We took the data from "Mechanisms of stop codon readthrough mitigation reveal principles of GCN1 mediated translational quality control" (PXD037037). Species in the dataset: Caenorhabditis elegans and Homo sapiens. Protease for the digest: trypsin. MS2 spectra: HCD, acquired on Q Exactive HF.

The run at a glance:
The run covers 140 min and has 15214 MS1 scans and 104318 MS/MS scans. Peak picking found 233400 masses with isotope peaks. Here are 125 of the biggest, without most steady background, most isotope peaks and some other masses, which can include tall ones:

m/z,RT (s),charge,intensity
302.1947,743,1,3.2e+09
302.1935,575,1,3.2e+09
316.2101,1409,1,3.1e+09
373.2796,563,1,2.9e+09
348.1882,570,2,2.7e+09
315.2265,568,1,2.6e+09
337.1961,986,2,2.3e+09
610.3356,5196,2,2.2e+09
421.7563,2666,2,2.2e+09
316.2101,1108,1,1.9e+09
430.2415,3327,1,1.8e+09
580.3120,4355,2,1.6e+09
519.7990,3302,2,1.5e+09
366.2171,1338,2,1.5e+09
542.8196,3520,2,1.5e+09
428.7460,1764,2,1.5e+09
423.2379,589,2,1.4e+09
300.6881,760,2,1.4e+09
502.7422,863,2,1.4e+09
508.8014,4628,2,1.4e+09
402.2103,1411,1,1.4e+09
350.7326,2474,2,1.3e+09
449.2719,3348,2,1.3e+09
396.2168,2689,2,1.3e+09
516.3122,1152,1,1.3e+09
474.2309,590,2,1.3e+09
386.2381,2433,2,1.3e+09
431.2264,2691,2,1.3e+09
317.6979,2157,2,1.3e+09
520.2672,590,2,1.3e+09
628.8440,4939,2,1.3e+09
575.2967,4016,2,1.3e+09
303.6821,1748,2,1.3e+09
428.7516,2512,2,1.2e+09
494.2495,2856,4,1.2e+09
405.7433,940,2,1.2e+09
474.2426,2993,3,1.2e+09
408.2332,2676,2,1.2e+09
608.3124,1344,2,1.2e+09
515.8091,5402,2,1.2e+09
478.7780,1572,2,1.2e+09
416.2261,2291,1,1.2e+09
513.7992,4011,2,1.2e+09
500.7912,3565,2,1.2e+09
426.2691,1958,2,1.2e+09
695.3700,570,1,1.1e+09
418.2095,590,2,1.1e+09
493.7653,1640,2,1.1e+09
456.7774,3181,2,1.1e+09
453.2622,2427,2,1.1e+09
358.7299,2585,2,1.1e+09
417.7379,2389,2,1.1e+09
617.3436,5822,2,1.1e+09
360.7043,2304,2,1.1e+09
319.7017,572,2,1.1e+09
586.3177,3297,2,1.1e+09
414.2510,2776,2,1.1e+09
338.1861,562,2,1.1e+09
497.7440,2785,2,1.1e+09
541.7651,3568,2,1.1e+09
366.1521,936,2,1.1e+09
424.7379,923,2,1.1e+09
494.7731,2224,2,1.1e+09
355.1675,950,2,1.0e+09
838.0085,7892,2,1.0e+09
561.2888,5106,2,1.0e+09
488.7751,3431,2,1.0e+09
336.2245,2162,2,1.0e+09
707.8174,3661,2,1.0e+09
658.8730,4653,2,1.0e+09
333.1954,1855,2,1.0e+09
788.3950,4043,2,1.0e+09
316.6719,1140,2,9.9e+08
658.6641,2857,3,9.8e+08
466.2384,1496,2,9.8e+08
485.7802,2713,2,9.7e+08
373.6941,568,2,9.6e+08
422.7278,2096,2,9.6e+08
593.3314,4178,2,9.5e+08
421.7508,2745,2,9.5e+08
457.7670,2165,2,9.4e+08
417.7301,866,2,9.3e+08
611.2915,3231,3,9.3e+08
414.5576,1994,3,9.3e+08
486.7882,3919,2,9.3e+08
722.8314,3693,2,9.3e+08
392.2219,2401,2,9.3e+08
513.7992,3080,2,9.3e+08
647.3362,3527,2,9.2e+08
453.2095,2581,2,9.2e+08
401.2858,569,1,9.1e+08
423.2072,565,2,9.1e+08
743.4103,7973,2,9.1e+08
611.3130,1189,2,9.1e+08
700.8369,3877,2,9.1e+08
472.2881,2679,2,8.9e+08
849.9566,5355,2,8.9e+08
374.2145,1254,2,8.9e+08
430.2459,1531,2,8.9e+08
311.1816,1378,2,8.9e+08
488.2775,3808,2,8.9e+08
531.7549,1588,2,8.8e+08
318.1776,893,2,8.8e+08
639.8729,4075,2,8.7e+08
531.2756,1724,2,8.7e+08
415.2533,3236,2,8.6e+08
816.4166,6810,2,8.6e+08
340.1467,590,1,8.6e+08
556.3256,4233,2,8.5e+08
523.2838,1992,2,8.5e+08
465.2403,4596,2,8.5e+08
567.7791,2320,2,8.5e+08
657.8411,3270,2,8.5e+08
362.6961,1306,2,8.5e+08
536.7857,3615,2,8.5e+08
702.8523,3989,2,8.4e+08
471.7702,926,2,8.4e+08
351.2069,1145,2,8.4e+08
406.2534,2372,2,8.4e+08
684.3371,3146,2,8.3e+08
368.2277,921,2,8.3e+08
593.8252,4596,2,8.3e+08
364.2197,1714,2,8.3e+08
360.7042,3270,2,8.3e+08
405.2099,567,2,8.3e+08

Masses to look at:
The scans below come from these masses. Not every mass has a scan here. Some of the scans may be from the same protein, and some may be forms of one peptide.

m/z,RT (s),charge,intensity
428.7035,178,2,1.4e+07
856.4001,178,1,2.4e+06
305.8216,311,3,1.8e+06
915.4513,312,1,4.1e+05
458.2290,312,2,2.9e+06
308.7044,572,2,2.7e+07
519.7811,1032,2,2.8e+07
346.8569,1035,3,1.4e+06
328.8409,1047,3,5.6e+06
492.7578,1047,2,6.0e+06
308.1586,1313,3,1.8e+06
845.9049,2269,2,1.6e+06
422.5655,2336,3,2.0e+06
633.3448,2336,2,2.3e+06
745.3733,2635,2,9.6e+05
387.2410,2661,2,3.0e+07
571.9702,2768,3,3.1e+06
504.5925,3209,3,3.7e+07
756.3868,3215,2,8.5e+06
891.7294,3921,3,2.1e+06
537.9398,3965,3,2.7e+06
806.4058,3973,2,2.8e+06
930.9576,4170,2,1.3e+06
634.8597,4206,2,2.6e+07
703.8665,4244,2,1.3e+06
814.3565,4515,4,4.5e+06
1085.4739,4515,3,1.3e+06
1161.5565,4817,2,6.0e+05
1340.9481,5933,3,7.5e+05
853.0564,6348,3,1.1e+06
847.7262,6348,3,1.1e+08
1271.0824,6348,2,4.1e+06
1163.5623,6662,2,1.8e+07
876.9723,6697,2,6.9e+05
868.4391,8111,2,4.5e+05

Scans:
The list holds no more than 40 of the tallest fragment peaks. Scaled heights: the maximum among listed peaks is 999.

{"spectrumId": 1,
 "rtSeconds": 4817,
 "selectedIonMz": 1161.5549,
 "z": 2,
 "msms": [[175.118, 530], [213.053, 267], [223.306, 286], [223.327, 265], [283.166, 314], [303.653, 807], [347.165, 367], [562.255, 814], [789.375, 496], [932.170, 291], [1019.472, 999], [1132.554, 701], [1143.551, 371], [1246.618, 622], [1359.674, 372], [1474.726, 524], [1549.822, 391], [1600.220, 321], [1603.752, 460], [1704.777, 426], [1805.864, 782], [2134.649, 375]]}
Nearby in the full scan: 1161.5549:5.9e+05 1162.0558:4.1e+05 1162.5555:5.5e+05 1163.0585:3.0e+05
Top hit: SATSGLTTEDLNLTENISQGDR (prob. 0.99)
Source protein: Centrosomal protein of 290 kDa (CEP290, O15078, Homo sapiens)
Annotated peaks: y1 +R (175.118), y3 +GD (347.165), y5 +SQ (562.255), y7 +NI (789.375), y9 +TE (1019.472), y10 +L (1132.554), y11 +N (1246.618), y12 +L (1359.674), y13 +D (1474.726), y14 +E (1603.752), y15 +T (1704.777), y16 +T (1805.864)

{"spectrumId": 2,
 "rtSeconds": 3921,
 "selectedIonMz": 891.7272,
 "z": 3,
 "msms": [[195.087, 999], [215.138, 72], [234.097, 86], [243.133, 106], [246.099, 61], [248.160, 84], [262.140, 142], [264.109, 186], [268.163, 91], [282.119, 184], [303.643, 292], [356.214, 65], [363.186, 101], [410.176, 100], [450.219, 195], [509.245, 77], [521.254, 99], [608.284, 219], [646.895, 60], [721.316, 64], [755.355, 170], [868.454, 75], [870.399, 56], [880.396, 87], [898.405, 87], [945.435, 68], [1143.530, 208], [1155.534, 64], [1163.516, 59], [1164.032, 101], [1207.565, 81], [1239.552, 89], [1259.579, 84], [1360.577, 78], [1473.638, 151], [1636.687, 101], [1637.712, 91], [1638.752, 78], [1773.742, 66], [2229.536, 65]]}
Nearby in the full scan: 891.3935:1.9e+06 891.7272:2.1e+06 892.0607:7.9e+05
Top hit: GHSGAVM[Oxidation]ELHYNTDGSMLFSASTDK selected as M+2 (prob. 0.85); GHSGAVM[Oxidation]ELHYN[Deamidated]TDGSMLFSASTDK selected as M+1 (prob. 0.10)
A deamidated peptide is hard to tell from a heavier isotope of the unmodified one.
Source protein: U5 small nuclear ribonucleoprotein 40 kDa protein (SNRNP40, Q96DI7, Homo sapiens)
Annotated peaks, assuming the first: y2 +DK (262.140), y3 +T (363.186), y4 +S (450.219), y5 +A (521.254), y6 +S (608.284), y7 +F (755.355), y11 (1143.530), y14 +NTD (1473.638), b2 +GH (195.087), b3 +S (282.119), b5 +GA (410.176), b6 +V (509.245), b9 +M[Oxidation]EL (898.405), b3-18 (264.109), b9-18 (880.396), int(EL-28) (215.138), int(EL) (243.133)

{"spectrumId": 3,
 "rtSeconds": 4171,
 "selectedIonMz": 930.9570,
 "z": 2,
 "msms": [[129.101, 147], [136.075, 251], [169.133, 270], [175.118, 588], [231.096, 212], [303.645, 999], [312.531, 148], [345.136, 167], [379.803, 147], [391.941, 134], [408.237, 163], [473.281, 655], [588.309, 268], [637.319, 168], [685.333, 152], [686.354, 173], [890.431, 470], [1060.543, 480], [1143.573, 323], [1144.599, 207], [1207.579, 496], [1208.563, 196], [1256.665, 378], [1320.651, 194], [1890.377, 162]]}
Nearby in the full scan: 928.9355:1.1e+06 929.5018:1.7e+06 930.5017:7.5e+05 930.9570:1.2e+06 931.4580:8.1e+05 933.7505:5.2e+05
Top hit: TENPVIM[Oxidation]GLSSQN[Deamidated]GQLR (prob. 0.99)
Source protein: Probable ATP-dependent RNA helicase DDX6 (DDX6, P26196, Homo sapiens)
Annotated peaks: y1 +R (175.118), y4 +GQL (473.281), y5 +N[Deamidated] (588.309), y8 +SSQ (890.431), y10 +GL (1060.543), y11 +M[Oxidation] (1207.579), y12 +I (1320.651), b2 +TE (231.096), b3 +N (345.136), y11-64 (1143.573), b6-17 (637.319)

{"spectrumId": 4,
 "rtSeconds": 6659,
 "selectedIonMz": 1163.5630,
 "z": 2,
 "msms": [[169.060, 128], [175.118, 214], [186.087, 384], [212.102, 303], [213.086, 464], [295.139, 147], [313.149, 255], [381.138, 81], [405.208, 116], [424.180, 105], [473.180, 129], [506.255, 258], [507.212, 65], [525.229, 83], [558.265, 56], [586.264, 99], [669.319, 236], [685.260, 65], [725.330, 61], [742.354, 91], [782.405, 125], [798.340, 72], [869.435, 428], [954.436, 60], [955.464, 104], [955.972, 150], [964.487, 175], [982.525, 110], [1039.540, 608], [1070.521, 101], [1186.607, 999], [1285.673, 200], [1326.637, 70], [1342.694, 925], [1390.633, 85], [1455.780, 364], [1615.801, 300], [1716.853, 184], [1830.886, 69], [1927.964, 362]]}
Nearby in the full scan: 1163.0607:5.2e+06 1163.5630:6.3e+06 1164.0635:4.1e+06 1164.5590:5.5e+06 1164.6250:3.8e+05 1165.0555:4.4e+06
Top hit: no reliable match

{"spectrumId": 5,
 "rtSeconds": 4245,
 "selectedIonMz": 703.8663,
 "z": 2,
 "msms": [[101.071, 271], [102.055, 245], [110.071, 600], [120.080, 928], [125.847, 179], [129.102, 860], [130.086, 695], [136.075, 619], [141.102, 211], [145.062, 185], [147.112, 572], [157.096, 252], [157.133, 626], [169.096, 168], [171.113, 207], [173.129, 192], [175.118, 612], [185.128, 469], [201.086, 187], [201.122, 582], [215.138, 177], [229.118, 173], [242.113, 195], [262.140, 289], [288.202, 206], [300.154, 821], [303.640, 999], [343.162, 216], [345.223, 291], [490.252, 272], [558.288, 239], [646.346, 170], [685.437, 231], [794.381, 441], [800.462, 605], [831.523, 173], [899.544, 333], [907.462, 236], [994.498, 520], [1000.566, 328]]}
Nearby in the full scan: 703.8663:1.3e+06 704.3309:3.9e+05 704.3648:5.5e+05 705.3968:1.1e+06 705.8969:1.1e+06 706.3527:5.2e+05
Top hit: TTGM[Oxidation]TVDQVLGIR (prob. 0.98)
Source protein: Centrosomal protein of 290 kDa (CEP290, O15078, Homo sapiens)
Annotated peaks: y1 +R (175.118), y2 +I (288.202), y3 +G (345.223), y6 +QVL (685.437), y7 +D (800.462), y8 +V (899.544), y9 +T (1000.566), b3-18 (242.113), b4-64 (343.162), immonium Q (101.071)

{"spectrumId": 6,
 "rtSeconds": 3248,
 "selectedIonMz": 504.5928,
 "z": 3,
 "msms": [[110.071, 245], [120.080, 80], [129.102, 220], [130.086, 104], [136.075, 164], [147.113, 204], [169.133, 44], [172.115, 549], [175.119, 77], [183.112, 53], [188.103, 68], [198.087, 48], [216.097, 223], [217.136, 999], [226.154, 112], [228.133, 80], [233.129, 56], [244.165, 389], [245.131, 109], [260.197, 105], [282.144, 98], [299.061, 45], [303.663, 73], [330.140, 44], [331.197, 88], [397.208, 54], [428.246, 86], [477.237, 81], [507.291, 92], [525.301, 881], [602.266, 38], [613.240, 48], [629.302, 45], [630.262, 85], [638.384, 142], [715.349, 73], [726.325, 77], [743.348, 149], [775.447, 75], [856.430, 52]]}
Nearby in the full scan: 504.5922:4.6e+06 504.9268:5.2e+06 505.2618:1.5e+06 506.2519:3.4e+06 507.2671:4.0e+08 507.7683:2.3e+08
Top hit: MLNTNYHLPPSPK (prob. 0.99)
Source protein: ATP synthase F(0) complex subunit 8 (MT-ATP8, P03928, Homo sapiens)
Annotated peaks: y1 +K (147.113), y2 +P (244.165), y3 +S (331.197), y4 +P (428.246), y5 +P (525.301), y6 +L (638.384), y7 +H (775.447), b2 +ML (245.131), y1-18 (129.102), y1-17 (130.086), y2-18 (226.154), y5-18 (507.291), a2 (217.136), int(NT-28) (188.103), int(NT-18) (198.087), int(NT) (216.097), int(LN) (228.133), int(PPS) (282.144), int(NTN) (330.140), immonium H (110.071), immonium Y (136.075)

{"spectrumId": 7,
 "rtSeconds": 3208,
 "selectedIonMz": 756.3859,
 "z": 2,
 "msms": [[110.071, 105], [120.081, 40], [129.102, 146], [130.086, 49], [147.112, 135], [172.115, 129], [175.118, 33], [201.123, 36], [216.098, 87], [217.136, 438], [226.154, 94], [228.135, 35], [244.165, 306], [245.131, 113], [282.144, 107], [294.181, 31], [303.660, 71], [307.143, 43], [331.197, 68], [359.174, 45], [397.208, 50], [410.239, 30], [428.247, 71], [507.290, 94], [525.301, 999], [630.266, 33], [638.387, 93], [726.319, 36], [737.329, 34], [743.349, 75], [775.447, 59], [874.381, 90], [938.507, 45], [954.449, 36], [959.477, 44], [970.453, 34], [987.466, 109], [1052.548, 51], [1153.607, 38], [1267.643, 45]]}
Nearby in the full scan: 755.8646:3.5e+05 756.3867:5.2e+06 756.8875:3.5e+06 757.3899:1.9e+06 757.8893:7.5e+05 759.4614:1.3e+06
Same neutral mass as scan 6, at another charge. Shared peaks include that scan's b2, y1, y2, y3, y4, y5, y6 and y7.
Top hit: MLNTNYHLPPSPK (prob. 0.99)
Source protein: ATP synthase F(0) complex subunit 8 (MT-ATP8, P03928, Homo sapiens)
Annotated peaks: y1 +K (147.112), y2 +P (244.165), y3 +S (331.197), y4 +P (428.247), y5 +P (525.301), y6 +L (638.387), y7 +H (775.447), y8 +Y (938.507), y9 +N (1052.548), y10 +T (1153.607), y11 +N (1267.643), b2 +ML (245.131), b3 +N (359.174), b6 +TNY (737.329), b7 +H (874.381), b8 +L (987.466), y1-18 (129.102), y1-17 (130.086), y2-18 (226.154), y4-18 (410.239), y5-18 (507.290), b8-17 (970.453), a2 (217.136), a8 (959.477), int(NT) (216.098), int(LN) (228.135), int(PPS) (282.144), immonium H (110.071)

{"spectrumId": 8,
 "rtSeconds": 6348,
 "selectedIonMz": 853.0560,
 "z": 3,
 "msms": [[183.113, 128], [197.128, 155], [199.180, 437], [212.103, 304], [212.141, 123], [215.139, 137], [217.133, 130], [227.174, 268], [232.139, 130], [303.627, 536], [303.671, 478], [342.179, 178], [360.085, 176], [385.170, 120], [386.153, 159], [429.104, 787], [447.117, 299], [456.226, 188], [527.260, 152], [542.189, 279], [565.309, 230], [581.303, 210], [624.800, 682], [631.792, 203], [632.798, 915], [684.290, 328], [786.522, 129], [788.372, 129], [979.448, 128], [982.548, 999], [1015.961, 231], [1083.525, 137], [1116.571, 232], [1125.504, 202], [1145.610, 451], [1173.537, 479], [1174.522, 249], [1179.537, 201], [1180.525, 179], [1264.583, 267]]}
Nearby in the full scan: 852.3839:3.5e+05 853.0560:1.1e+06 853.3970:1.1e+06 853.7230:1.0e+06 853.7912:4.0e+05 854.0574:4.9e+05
Top hit: GGPPFAFVEFEDP[Oxidation]RDAEDAVYGR (prob. 0.35); other (prob. 0.65)
Source protein: Serine/arginine-rich splicing factor 1 (SRSF1, Q07955, Homo sapiens), if the peptide is right
Annotated peaks: y2 +GR (232.139), y5 +AVY (565.309), y11 (1264.583), y11^2+ (632.798), y17^2+ (1015.961), y20^2+ +PFA (1173.537), b3 +GGP (212.103), b5 +PF (456.226), b6 +A (527.260), int(PPF) (342.179)

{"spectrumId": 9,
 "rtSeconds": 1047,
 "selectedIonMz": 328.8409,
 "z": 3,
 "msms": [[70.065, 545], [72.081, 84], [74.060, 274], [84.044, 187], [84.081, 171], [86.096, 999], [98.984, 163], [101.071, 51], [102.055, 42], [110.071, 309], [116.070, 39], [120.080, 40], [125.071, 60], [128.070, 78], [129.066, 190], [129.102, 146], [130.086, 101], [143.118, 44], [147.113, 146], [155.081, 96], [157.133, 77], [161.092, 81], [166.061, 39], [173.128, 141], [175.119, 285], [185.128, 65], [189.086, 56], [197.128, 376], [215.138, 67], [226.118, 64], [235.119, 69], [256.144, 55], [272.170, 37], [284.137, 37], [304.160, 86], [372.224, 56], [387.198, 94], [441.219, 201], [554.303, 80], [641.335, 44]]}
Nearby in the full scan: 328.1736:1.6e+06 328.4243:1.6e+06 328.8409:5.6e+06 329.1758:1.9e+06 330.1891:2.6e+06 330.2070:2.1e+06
Top hit: EITSLHER (prob. 0.99)
Source protein: Nucleoprotein TPR (TPR, P12270, Homo sapiens)
Annotated peaks: y1 +R (175.119), y2 +E (304.160), y3 +H (441.219), y4 +L (554.303), y5 +S (641.335), a1 (102.055), a2 (215.138), immonium T (74.060), immonium E-18 (84.044), immonium L/I (86.096), immonium H (110.071)

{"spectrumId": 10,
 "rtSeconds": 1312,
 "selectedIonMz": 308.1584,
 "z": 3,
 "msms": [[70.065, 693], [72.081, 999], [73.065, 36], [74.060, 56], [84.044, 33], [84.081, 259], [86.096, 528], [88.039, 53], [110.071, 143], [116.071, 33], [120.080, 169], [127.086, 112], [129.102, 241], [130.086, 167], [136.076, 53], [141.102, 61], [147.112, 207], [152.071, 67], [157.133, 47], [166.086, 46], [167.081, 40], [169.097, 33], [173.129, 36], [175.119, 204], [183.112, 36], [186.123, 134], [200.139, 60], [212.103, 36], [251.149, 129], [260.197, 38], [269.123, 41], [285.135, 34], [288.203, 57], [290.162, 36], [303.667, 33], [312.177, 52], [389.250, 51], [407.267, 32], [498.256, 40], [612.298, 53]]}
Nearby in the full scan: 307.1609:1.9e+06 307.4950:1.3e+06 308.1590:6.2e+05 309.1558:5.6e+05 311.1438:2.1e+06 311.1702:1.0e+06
Top hit: not identified

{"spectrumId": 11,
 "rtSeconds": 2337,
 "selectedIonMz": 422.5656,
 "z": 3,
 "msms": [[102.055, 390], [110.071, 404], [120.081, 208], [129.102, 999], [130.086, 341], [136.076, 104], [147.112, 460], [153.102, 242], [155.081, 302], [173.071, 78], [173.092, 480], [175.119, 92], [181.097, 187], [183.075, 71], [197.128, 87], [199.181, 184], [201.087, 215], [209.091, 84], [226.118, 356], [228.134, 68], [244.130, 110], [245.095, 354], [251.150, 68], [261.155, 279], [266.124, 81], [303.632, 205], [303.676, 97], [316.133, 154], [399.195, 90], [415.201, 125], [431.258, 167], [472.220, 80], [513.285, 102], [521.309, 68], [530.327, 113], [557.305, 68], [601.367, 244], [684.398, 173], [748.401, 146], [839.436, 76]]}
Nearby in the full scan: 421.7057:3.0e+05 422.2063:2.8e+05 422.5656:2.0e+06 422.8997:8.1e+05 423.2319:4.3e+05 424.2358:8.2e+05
Top hit: AELIHQIEANK (prob. 0.90)
Source protein: Centrosomal protein of 290 kDa (CEP290, O15078, Homo sapiens)
Annotated peaks: y1 +K (147.112), y2 +N (261.155), y7 (839.436), b2 +AE (201.087), y1-18 (129.102), y1-17 (130.086), y2-17 (244.130), b2-18 (183.075), a2 (173.092), immonium E (102.055), immonium H (110.071)

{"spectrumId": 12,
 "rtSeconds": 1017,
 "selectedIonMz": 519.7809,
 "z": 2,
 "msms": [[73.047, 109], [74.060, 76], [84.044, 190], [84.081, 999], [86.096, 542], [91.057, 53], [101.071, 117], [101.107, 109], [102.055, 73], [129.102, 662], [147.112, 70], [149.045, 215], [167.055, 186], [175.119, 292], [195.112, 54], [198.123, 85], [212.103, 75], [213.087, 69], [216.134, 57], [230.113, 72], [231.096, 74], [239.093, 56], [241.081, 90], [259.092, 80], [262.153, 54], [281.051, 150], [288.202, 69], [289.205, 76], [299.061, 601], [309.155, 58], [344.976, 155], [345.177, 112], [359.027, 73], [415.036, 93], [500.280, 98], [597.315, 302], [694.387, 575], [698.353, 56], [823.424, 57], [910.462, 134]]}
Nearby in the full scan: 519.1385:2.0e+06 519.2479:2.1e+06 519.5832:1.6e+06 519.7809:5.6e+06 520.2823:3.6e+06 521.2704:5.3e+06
Top hit: KSEPPPLDR (prob. 0.90); KSERLDYK (prob. 0.10)
Another sequence also explains some of the peaks.
Source protein: Large ribosomal subunit protein mL37 (MRPL37, Q9BZE1, Homo sapiens)
Annotated peaks, assuming the first: y1 +R (175.119), y4 +PLD (500.280), y6 +PP (694.387), y7 +E (823.424), y8 +S (910.462), b2 +KS (216.134), b3 +E (345.177), b2-18 (198.123), a1 (101.107), immonium E-18 (84.044), immonium K-17 (84.081), immonium L/I (86.096), immonium E (102.055)

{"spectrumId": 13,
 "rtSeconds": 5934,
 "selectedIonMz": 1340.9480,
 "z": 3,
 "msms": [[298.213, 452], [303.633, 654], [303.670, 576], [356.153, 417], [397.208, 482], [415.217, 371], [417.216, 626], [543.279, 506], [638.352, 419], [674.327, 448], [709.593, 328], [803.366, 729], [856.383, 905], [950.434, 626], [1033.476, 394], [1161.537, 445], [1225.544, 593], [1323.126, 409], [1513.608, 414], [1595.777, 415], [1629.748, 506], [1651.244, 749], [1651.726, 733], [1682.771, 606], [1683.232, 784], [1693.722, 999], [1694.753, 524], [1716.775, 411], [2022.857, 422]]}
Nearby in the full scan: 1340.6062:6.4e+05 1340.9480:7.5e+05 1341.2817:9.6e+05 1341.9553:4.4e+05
Top hit: ILAETQPELGTWGDGKGEDELSPEEIQM[Oxidation]FEQENQR selected as M+1 (prob. 0.50); ILAETQPELGTWGDGKGEDELSPEEIQ[Deamidated]M[Oxidation]FEQENQR (prob. 0.05); other (prob. 0.45)
A deamidated peptide is hard to tell from a heavier isotope of the unmodified one.
Source protein: Syntaxin-18 (STX18, Q9P2W9, Homo sapiens), if the peptide is right
Annotated peaks, assuming the first: y3 +NQR (417.216), y5 +QE (674.327), y6 +E (803.366), y7 +F (950.434), y9 +QM[Oxidation] (1225.544), y13 (1693.722), y29^2+ (1682.771), b3 +ILA (298.213), y8-64 (1033.476), y9-64 (1161.537), y13-64 (1629.748), y14-64 (1716.775), b6-18 (638.352), int(PELG) (397.208), int(LAET) (415.217)

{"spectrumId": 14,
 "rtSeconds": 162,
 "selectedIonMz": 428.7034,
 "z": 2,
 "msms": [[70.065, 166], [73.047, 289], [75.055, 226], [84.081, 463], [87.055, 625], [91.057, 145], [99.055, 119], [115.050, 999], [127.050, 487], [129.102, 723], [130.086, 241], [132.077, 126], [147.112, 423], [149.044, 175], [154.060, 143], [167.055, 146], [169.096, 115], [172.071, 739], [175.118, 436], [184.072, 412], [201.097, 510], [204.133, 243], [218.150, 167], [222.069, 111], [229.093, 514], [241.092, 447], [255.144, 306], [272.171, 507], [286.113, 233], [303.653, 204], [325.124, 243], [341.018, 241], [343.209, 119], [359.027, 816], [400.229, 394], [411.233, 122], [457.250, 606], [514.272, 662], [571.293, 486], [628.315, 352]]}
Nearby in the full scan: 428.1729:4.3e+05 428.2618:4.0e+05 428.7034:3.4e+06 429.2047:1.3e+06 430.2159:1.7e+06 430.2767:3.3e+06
Top hit: GGGGGGGGGAPR (prob. 0.99)
Source protein: Serine/arginine-rich splicing factor 1 (SRSF1, Q07955, Homo sapiens)
Annotated peaks: y1 +R (175.118), y2 +P (272.171), y3 +A (343.209), y4 +G (400.229), y5 +G (457.250), y6 +G (514.272), y7 +G (571.293), y8 +G (628.315), b2 +GG (115.050), b3 +G (172.071), b4 +G (229.093), b5 +G (286.113), y2-17 (255.144), b3-18 (154.060), b6-18 (325.124), a2 (87.055), a4 (201.097), int(AP) (169.096), immonium P (70.065)

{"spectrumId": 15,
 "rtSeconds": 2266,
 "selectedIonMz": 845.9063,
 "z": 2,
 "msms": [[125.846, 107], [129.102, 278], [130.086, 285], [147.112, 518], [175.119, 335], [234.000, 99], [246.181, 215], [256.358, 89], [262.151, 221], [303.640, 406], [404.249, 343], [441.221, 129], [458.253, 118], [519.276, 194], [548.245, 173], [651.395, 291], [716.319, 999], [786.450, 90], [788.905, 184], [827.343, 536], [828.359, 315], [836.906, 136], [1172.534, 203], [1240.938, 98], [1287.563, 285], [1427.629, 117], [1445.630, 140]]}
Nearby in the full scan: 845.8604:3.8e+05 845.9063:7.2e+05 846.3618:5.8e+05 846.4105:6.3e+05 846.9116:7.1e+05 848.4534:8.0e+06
Top hit: RGPQ[Deamidated]LVC[Carbamidomethyl]TGSDDGTVK (prob. 0.25); other (prob. 0.75)
Source protein: U5 small nuclear ribonucleoprotein 40 kDa protein (SNRNP40, Q96DI7, Homo sapiens), if the peptide is right
Annotated peaks: y1 +K (147.112), y2 +V (246.181), y4 +GT (404.249), y5 +D (519.276), b11 (1172.534), b12 +D (1287.563), b14 +GT (1445.630), y1-18 (129.102), y1-17 (130.086), b14-18 (1427.629), precursor-18^2+ (836.906)

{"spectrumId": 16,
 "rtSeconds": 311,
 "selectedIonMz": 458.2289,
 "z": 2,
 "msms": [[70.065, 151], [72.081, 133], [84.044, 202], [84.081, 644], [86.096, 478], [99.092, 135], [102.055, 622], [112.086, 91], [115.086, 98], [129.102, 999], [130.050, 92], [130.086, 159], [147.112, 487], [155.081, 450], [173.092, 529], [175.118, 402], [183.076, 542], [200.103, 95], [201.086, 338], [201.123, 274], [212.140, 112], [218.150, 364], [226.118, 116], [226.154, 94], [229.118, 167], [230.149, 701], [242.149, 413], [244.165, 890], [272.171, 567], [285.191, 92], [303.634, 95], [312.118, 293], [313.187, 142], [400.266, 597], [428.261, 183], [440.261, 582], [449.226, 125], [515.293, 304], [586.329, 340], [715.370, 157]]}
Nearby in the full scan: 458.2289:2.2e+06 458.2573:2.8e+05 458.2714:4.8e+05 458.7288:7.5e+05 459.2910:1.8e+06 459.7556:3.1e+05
Top hit: EAEADKPR (prob. 0.99)
Source protein: Ribosome biogenesis protein NOP53 (NOP53, Q9NZM5, Homo sapiens)
Annotated peaks: y1 +R (175.118), y2 +P (272.171), y3 +K (400.266), y4 +D (515.293), y5 +A (586.329), y6 +E (715.370), b2 +EA (201.086), b2-18 (183.076), b3-18 (312.118), a1 (102.055), a2 (173.092), precursor-18^2+ (449.226), immonium P (70.065), immonium E-18 (84.044), immonium K-17 (84.081), immonium R-17 (112.086)

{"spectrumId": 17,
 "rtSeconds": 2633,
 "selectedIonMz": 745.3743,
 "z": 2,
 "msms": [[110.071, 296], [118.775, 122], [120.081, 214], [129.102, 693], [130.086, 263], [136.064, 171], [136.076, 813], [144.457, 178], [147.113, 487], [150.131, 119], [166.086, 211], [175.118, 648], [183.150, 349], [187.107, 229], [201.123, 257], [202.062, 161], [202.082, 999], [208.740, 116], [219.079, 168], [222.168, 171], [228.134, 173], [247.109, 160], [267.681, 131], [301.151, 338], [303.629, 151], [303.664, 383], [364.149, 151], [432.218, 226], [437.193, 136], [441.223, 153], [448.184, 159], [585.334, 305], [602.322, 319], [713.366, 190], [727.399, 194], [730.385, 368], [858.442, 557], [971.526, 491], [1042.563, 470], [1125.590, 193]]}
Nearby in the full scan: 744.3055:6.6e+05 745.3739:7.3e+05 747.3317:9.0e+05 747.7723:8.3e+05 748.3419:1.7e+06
Top hit: SNVM[Oxidation]ALQQGIQER (prob. 0.99)
Source protein: Centrosomal protein of 290 kDa (CEP290, O15078, Homo sapiens)
Annotated peaks: y1 +R (175.118), y3 +QE (432.218), y5 +GI (602.322), y6 +Q (730.385), y7 +Q (858.442), y8 +L (971.526), y9 +A (1042.563), b2 +SN (202.082), b3 +V (301.151), b4 +M[Oxidation] (448.184), y6-17 (713.366)

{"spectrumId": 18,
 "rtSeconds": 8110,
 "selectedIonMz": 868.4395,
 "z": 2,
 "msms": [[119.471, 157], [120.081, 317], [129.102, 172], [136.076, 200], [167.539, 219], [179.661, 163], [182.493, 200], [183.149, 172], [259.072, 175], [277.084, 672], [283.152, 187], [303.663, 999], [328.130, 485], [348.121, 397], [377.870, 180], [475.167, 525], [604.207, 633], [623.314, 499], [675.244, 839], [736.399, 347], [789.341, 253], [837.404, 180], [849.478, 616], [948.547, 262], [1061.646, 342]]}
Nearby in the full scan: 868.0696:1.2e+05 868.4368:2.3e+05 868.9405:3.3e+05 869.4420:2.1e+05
Top hit: C[Pyro-carbamidomethyl]ALM[Oxidation]EALVLISNQFK (prob. 0.70); other (prob. 0.30)
Source protein: Exportin-5 (XPO5, Q9HAV4, Homo sapiens), if the peptide is right
Annotated peaks: y5 (623.314), y6 +I (736.399), y7 +L (849.478), y8 +V (948.547), b3 +C[Pyro-carbamidomethyl]AL (328.130), b4 +M[Oxidation] (475.167), b5 +E (604.207), b6 +A (675.244), y1-18 (129.102), int(M[Oxidation]E-18) (259.072), int(M[Oxidation]E) (277.084), int(M[Oxidation]EA) (348.121), immonium F (120.081)

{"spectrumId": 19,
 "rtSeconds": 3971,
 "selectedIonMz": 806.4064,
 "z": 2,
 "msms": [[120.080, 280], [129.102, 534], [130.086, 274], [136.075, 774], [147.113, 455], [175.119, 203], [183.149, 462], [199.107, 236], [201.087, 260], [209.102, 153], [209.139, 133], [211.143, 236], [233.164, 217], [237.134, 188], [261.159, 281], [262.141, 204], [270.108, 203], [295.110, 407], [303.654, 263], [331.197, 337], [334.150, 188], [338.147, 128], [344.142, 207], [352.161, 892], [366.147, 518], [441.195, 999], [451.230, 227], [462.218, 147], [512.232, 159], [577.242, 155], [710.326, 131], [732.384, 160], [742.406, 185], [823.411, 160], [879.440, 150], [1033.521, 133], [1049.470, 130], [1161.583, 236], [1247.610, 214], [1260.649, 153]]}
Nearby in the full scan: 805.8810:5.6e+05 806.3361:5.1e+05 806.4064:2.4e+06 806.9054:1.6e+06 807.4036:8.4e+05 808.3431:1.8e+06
Top hit: VDHVQMIVLDEADK (prob. 0.99)
Source protein: Probable ATP-dependent RNA helicase DDX6 (DDX6, P26196, Homo sapiens)
Annotated peaks: y1 +K (147.113), y2 +D (262.141), y4 +EA (462.218), y5 +D (577.242), y9 (1033.521), y10 +Q (1161.583), y11 +V (1260.649), b3 +VDH (352.161), b4 +V (451.230), b6 +QM (710.326), b7 +I (823.411), y1-18 (129.102), y1-17 (130.086), b3-18 (334.150)

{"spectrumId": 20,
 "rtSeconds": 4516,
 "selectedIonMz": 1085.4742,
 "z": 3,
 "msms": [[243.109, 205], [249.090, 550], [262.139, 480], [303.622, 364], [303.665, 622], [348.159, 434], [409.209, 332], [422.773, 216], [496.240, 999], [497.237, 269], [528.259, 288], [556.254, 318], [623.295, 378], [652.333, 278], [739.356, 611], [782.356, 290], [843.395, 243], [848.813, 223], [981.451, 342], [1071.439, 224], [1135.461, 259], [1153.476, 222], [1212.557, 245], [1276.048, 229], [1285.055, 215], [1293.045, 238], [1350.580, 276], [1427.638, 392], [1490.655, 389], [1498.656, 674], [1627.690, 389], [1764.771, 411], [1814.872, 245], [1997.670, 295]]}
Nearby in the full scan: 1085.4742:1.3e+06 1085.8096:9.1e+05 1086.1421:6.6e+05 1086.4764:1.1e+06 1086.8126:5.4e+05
Top hit: M[Oxidation]TVAHMWFDNQIHEADTTENQSGVSFDK (prob. 0.99)
Source protein: Sodium/potassium-transporting ATPase subunit alpha-1 (ATP1A1, P05023, Homo sapiens)
Annotated peaks: y2 +DK (262.139), y3 +F (409.209), y4 +S (496.240), y6 +GV (652.333), y7 +S (739.356), y9 +NQ (981.451), y13 (1427.638), y14 +A (1498.656), y16 +HE (1764.771), b2 +M[Oxidation]T (249.090), b3 +V (348.159), b5 +AH (556.254), b9 (1135.461), b12 +NQI (1490.655), b13 +H (1627.690), y22-17^2+ (1276.048), b6-64 (623.295), b22-18^2+ (1293.045), a5 (528.259), int(NQ) (243.109)

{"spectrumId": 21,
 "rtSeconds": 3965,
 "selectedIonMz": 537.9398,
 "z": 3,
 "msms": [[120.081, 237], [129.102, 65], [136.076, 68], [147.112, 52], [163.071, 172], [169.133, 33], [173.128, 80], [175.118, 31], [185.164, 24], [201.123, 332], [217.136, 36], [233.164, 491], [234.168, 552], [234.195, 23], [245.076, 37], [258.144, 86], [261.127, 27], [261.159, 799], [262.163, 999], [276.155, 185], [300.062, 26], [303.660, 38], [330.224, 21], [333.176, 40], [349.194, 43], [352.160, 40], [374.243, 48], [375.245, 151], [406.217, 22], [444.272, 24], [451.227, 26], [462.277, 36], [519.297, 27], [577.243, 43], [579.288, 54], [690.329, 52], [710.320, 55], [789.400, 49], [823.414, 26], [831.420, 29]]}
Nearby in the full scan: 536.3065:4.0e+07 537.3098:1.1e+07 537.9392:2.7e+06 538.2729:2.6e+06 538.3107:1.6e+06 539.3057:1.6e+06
Same neutral mass as scan 19, in a different charge state and at about the same time. Shared peaks include scan 19's b3, b4, b6, b7, y1 and y5.
Top hit: VDHVQMIVLDEADK (prob. 0.90)
Source protein: Probable ATP-dependent RNA helicase DDX6 (DDX6, P26196, Homo sapiens)
Annotated peaks: y1 +K (147.112), y3 +AD (333.176), y5 +DE (577.243), y6 +L (690.329), y7 +V (789.400), b3 +VDH (352.160), b4 +V (451.227), b5 +Q (579.288), b6 +M (710.320), b7 +I (823.414), y1-18 (129.102)

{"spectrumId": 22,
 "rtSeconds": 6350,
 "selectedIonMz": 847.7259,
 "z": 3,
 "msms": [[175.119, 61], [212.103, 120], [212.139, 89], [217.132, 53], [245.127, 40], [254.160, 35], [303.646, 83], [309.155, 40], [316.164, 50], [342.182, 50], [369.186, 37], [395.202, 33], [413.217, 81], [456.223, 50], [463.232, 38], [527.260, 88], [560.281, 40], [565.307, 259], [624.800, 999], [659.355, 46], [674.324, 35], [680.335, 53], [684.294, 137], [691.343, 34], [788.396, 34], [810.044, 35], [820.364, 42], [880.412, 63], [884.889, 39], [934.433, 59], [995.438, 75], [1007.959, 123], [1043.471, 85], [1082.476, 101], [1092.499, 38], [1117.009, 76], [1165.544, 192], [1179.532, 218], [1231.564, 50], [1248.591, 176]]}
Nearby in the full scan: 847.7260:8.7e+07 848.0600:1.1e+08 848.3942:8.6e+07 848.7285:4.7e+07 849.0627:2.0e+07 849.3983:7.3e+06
Top hit: GGPPFAFVEFEDPRDAEDAVYGR (prob. 0.99)
Source protein: Serine/arginine-rich splicing factor 1 (SRSF1, Q07955, Homo sapiens)
Annotated peaks: y1 +R (175.119), y3 +YG (395.202), y5 +AV (565.307), y6 +D (680.335), y8 +AE (880.412), y9 +D (995.438), y11 +PR (1248.591), y11^2+ (624.800), y14^2+ +FED (820.364), y15^2+ +E (884.889), y16^2+ +V (934.433), y17^2+ +F (1007.959), y18^2+ +A (1043.471), y19^2+ +F (1117.009), y20^2+ +P (1165.544), b3 +GGP (212.103), b4 +P (309.155), b5 +F (456.223), b6 +A (527.260), b7 +F (674.324), y11-17 (1231.564), int(PF-28) (217.132), int(PF) (245.127), int(PR) (254.160), int(PFA) (316.164), int(PPF) (342.182), int(DPR) (369.186), int(PPFA) (413.217), int(PFAF) (463.232), int(PPFAF) (560.281), int(PPFAFV) (659.355), int(PRDAED) (684.294), int(PFAFVE) (691.343)

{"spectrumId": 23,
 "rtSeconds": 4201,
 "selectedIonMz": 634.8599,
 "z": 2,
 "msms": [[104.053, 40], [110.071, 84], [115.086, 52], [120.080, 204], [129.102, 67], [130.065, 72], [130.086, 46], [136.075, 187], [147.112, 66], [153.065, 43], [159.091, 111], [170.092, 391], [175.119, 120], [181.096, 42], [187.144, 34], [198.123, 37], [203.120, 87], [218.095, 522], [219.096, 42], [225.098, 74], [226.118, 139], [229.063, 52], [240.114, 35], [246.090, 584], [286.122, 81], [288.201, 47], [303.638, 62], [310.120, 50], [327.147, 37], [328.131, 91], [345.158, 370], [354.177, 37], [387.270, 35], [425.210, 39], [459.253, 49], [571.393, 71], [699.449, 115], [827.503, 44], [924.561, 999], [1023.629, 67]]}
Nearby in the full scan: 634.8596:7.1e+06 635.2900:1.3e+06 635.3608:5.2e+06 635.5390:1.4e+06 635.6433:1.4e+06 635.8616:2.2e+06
Top hit: NMVPQQALVIR (prob. 0.99)
Source protein: Sodium/potassium-transporting ATPase subunit alpha-1 (ATP1A1, P05023, Homo sapiens) (or a close relative)
Annotated peaks: y1 +R (175.119), y2 +I (288.201), y3 +V (387.270), y5 +AL (571.393), y6 +Q (699.449), y7 +Q (827.503), y8 +P (924.561), y9 +V (1023.629), b2 +NM (246.090), b3 +V (345.158), b2-17 (229.063), b3-18 (327.147), b3-17 (328.131), a2 (218.095), int(PQ-28) (198.123), int(PQ) (226.118), int(PQQ) (354.177), immonium M (104.053), a2 isotope (219.096)

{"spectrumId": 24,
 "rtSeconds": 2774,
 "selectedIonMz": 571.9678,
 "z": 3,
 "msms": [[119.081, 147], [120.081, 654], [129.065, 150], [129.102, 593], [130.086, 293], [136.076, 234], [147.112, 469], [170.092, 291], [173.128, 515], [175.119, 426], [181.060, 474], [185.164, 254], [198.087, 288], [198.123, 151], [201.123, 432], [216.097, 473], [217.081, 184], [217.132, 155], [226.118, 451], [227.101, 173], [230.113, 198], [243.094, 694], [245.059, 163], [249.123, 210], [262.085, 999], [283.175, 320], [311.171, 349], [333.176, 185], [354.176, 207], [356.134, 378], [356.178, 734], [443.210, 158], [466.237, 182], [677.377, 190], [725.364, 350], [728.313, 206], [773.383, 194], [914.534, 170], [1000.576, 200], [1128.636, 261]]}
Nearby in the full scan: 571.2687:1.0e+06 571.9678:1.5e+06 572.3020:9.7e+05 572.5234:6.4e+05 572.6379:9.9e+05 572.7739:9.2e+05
Top hit: NM[Oxidation]VPQQALVIRN[Deamidated]GEK (prob. 0.85); other (prob. 0.15)
Source protein: Sodium/potassium-transporting ATPase subunit alpha-1 (ATP1A1, P05023, Homo sapiens)
Annotated peaks: y1 +K (147.112), y3 +GE (333.176), y9 (1000.576), y10 +Q (1128.636), y12^2+ +PQ (677.377), b2 +NM[Oxidation] (262.085), y1-18 (129.102), y1-17 (130.086), b2-64 (198.087), b2-17 (245.059), int(PQQ) (354.176)

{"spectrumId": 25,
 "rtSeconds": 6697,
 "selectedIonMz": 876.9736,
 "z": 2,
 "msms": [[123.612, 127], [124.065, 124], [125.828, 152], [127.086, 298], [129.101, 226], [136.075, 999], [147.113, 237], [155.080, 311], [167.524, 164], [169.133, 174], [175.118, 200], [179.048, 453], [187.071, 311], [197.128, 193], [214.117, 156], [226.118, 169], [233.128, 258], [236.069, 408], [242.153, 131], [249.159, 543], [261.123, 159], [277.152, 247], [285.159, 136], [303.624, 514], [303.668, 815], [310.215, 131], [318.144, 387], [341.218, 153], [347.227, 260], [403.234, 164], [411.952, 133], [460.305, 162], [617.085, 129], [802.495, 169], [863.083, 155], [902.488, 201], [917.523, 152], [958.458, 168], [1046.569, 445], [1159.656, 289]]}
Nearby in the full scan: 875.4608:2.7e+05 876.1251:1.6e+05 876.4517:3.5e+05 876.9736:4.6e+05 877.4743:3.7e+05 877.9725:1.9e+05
Top hit: YLGPYLEDTLQLSLK (prob. 0.99)
Source protein: Ran-binding protein 6 (RANBP6, O60518, Homo sapiens)
Annotated peaks: y1 +K (147.113), y3 +SL (347.227), y4 +L (460.305), y7 +TLQ (802.495), y8 +D (917.523), y9 +E (1046.569), y10 +L (1159.656), b2 +YL (277.152), y1-18 (129.101), a2 (249.159), int(GPY) (318.144), immonium Y (136.075)

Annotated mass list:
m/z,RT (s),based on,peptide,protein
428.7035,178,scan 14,GGGGGGGGGAPR,SRSF1
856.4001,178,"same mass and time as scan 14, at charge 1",GGGGGGGGGAPR,SRSF1
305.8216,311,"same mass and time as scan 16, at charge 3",EAEADKPR,NOP53
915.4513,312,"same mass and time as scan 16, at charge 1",EAEADKPR,NOP53
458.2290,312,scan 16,EAEADKPR,NOP53
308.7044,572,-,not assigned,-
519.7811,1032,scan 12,KSEPPPLDR,MRPL37
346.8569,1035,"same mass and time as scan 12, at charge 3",KSEPPPLDR,MRPL37
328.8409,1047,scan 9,EITSLHER,TPR
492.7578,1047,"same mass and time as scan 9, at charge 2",EITSLHER,TPR
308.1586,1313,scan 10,not assigned,-
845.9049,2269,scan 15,RGPQ[Deamidated]LVC[Carbamidomethyl]TGSDDGTVK (only a guess),"SNRNP40, if the peptide is right"
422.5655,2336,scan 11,AELIHQIEANK,CEP290
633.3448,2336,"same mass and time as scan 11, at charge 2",AELIHQIEANK,CEP290
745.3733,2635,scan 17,SNVM[Oxidation]ALQQGIQER,CEP290
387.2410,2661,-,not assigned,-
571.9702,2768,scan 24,NM[Oxidation]VPQQALVIRN[Deamidated]GEK,ATP1A1
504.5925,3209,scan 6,MLNTNYHLPPSPK,MT-ATP8
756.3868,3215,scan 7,MLNTNYHLPPSPK,MT-ATP8
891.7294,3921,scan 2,GHSGAVM[Oxidation]ELHYNTDGSMLFSASTDK selected as M+2,SNRNP40
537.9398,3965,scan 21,VDHVQMIVLDEADK,DDX6
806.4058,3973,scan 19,VDHVQMIVLDEADK,DDX6
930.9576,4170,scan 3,TENPVIM[Oxidation]GLSSQN[Deamidated]GQLR,DDX6
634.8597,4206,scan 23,NMVPQQALVIR,ATP1A1 (or a close relative)
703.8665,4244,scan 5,TTGM[Oxidation]TVDQVLGIR,CEP290
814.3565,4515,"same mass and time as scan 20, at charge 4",M[Oxidation]TVAHMWFDNQIHEADTTENQSGVSFDK,ATP1A1
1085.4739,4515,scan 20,M[Oxidation]TVAHMWFDNQIHEADTTENQSGVSFDK,ATP1A1
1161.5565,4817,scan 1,SATSGLTTEDLNLTENISQGDR,CEP290
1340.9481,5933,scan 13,ILAETQPELGTWGDGKGEDELSPEEIQM[Oxidation]FEQENQR selected as M+1 (uncertain),"STX18, if the peptide is right"
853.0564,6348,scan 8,GGPPFAFVEFEDP[Oxidation]RDAEDAVYGR (only a guess),"SRSF1, if the peptide is right"
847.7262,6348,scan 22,GGPPFAFVEFEDPRDAEDAVYGR,SRSF1
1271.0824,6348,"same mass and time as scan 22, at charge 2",GGPPFAFVEFEDPRDAEDAVYGR,SRSF1
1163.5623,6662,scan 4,not assigned,-
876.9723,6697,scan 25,YLGPYLEDTLQLSLK,RANBP6
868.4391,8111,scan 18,C[Pyro-carbamidomethyl]ALM[Oxidation]EALVLISNQFK (uncertain),"XPO5, if the peptide is right"

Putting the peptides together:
- Scans 1, 5, 11 and 17: 4 peptides of Centrosomal protein of 290 kDa (CEP290, O15078, Homo sapiens). These scans cover residues 348-360, 567-588, 1966-1978 and 2356-2366 of its 2479 residues.
- Scans 3, 19 and 21: 2 peptides of Probable ATP-dependent RNA helicase DDX6 (DDX6, P26196, Homo sapiens). These scans cover residues 6-22 and 237-250 of its 483 residues.
- Scans 14 and 22: 2 peptides of Serine/arginine-rich splicing factor 1 (SRSF1, Q07955, Homo sapiens). These scans cover residues 52-74 and 98-109 of its 248 residues. Scan 8 may belong here too.
- Scans 20, 23 and 24: 3 peptides of Sodium/potassium-transporting ATPase subunit alpha-1 (ATP1A1, P05023, Homo sapiens). These scans cover residues 163-177 and 386-413 of its 1023 residues. 1 of the peptides could also come from a close relative.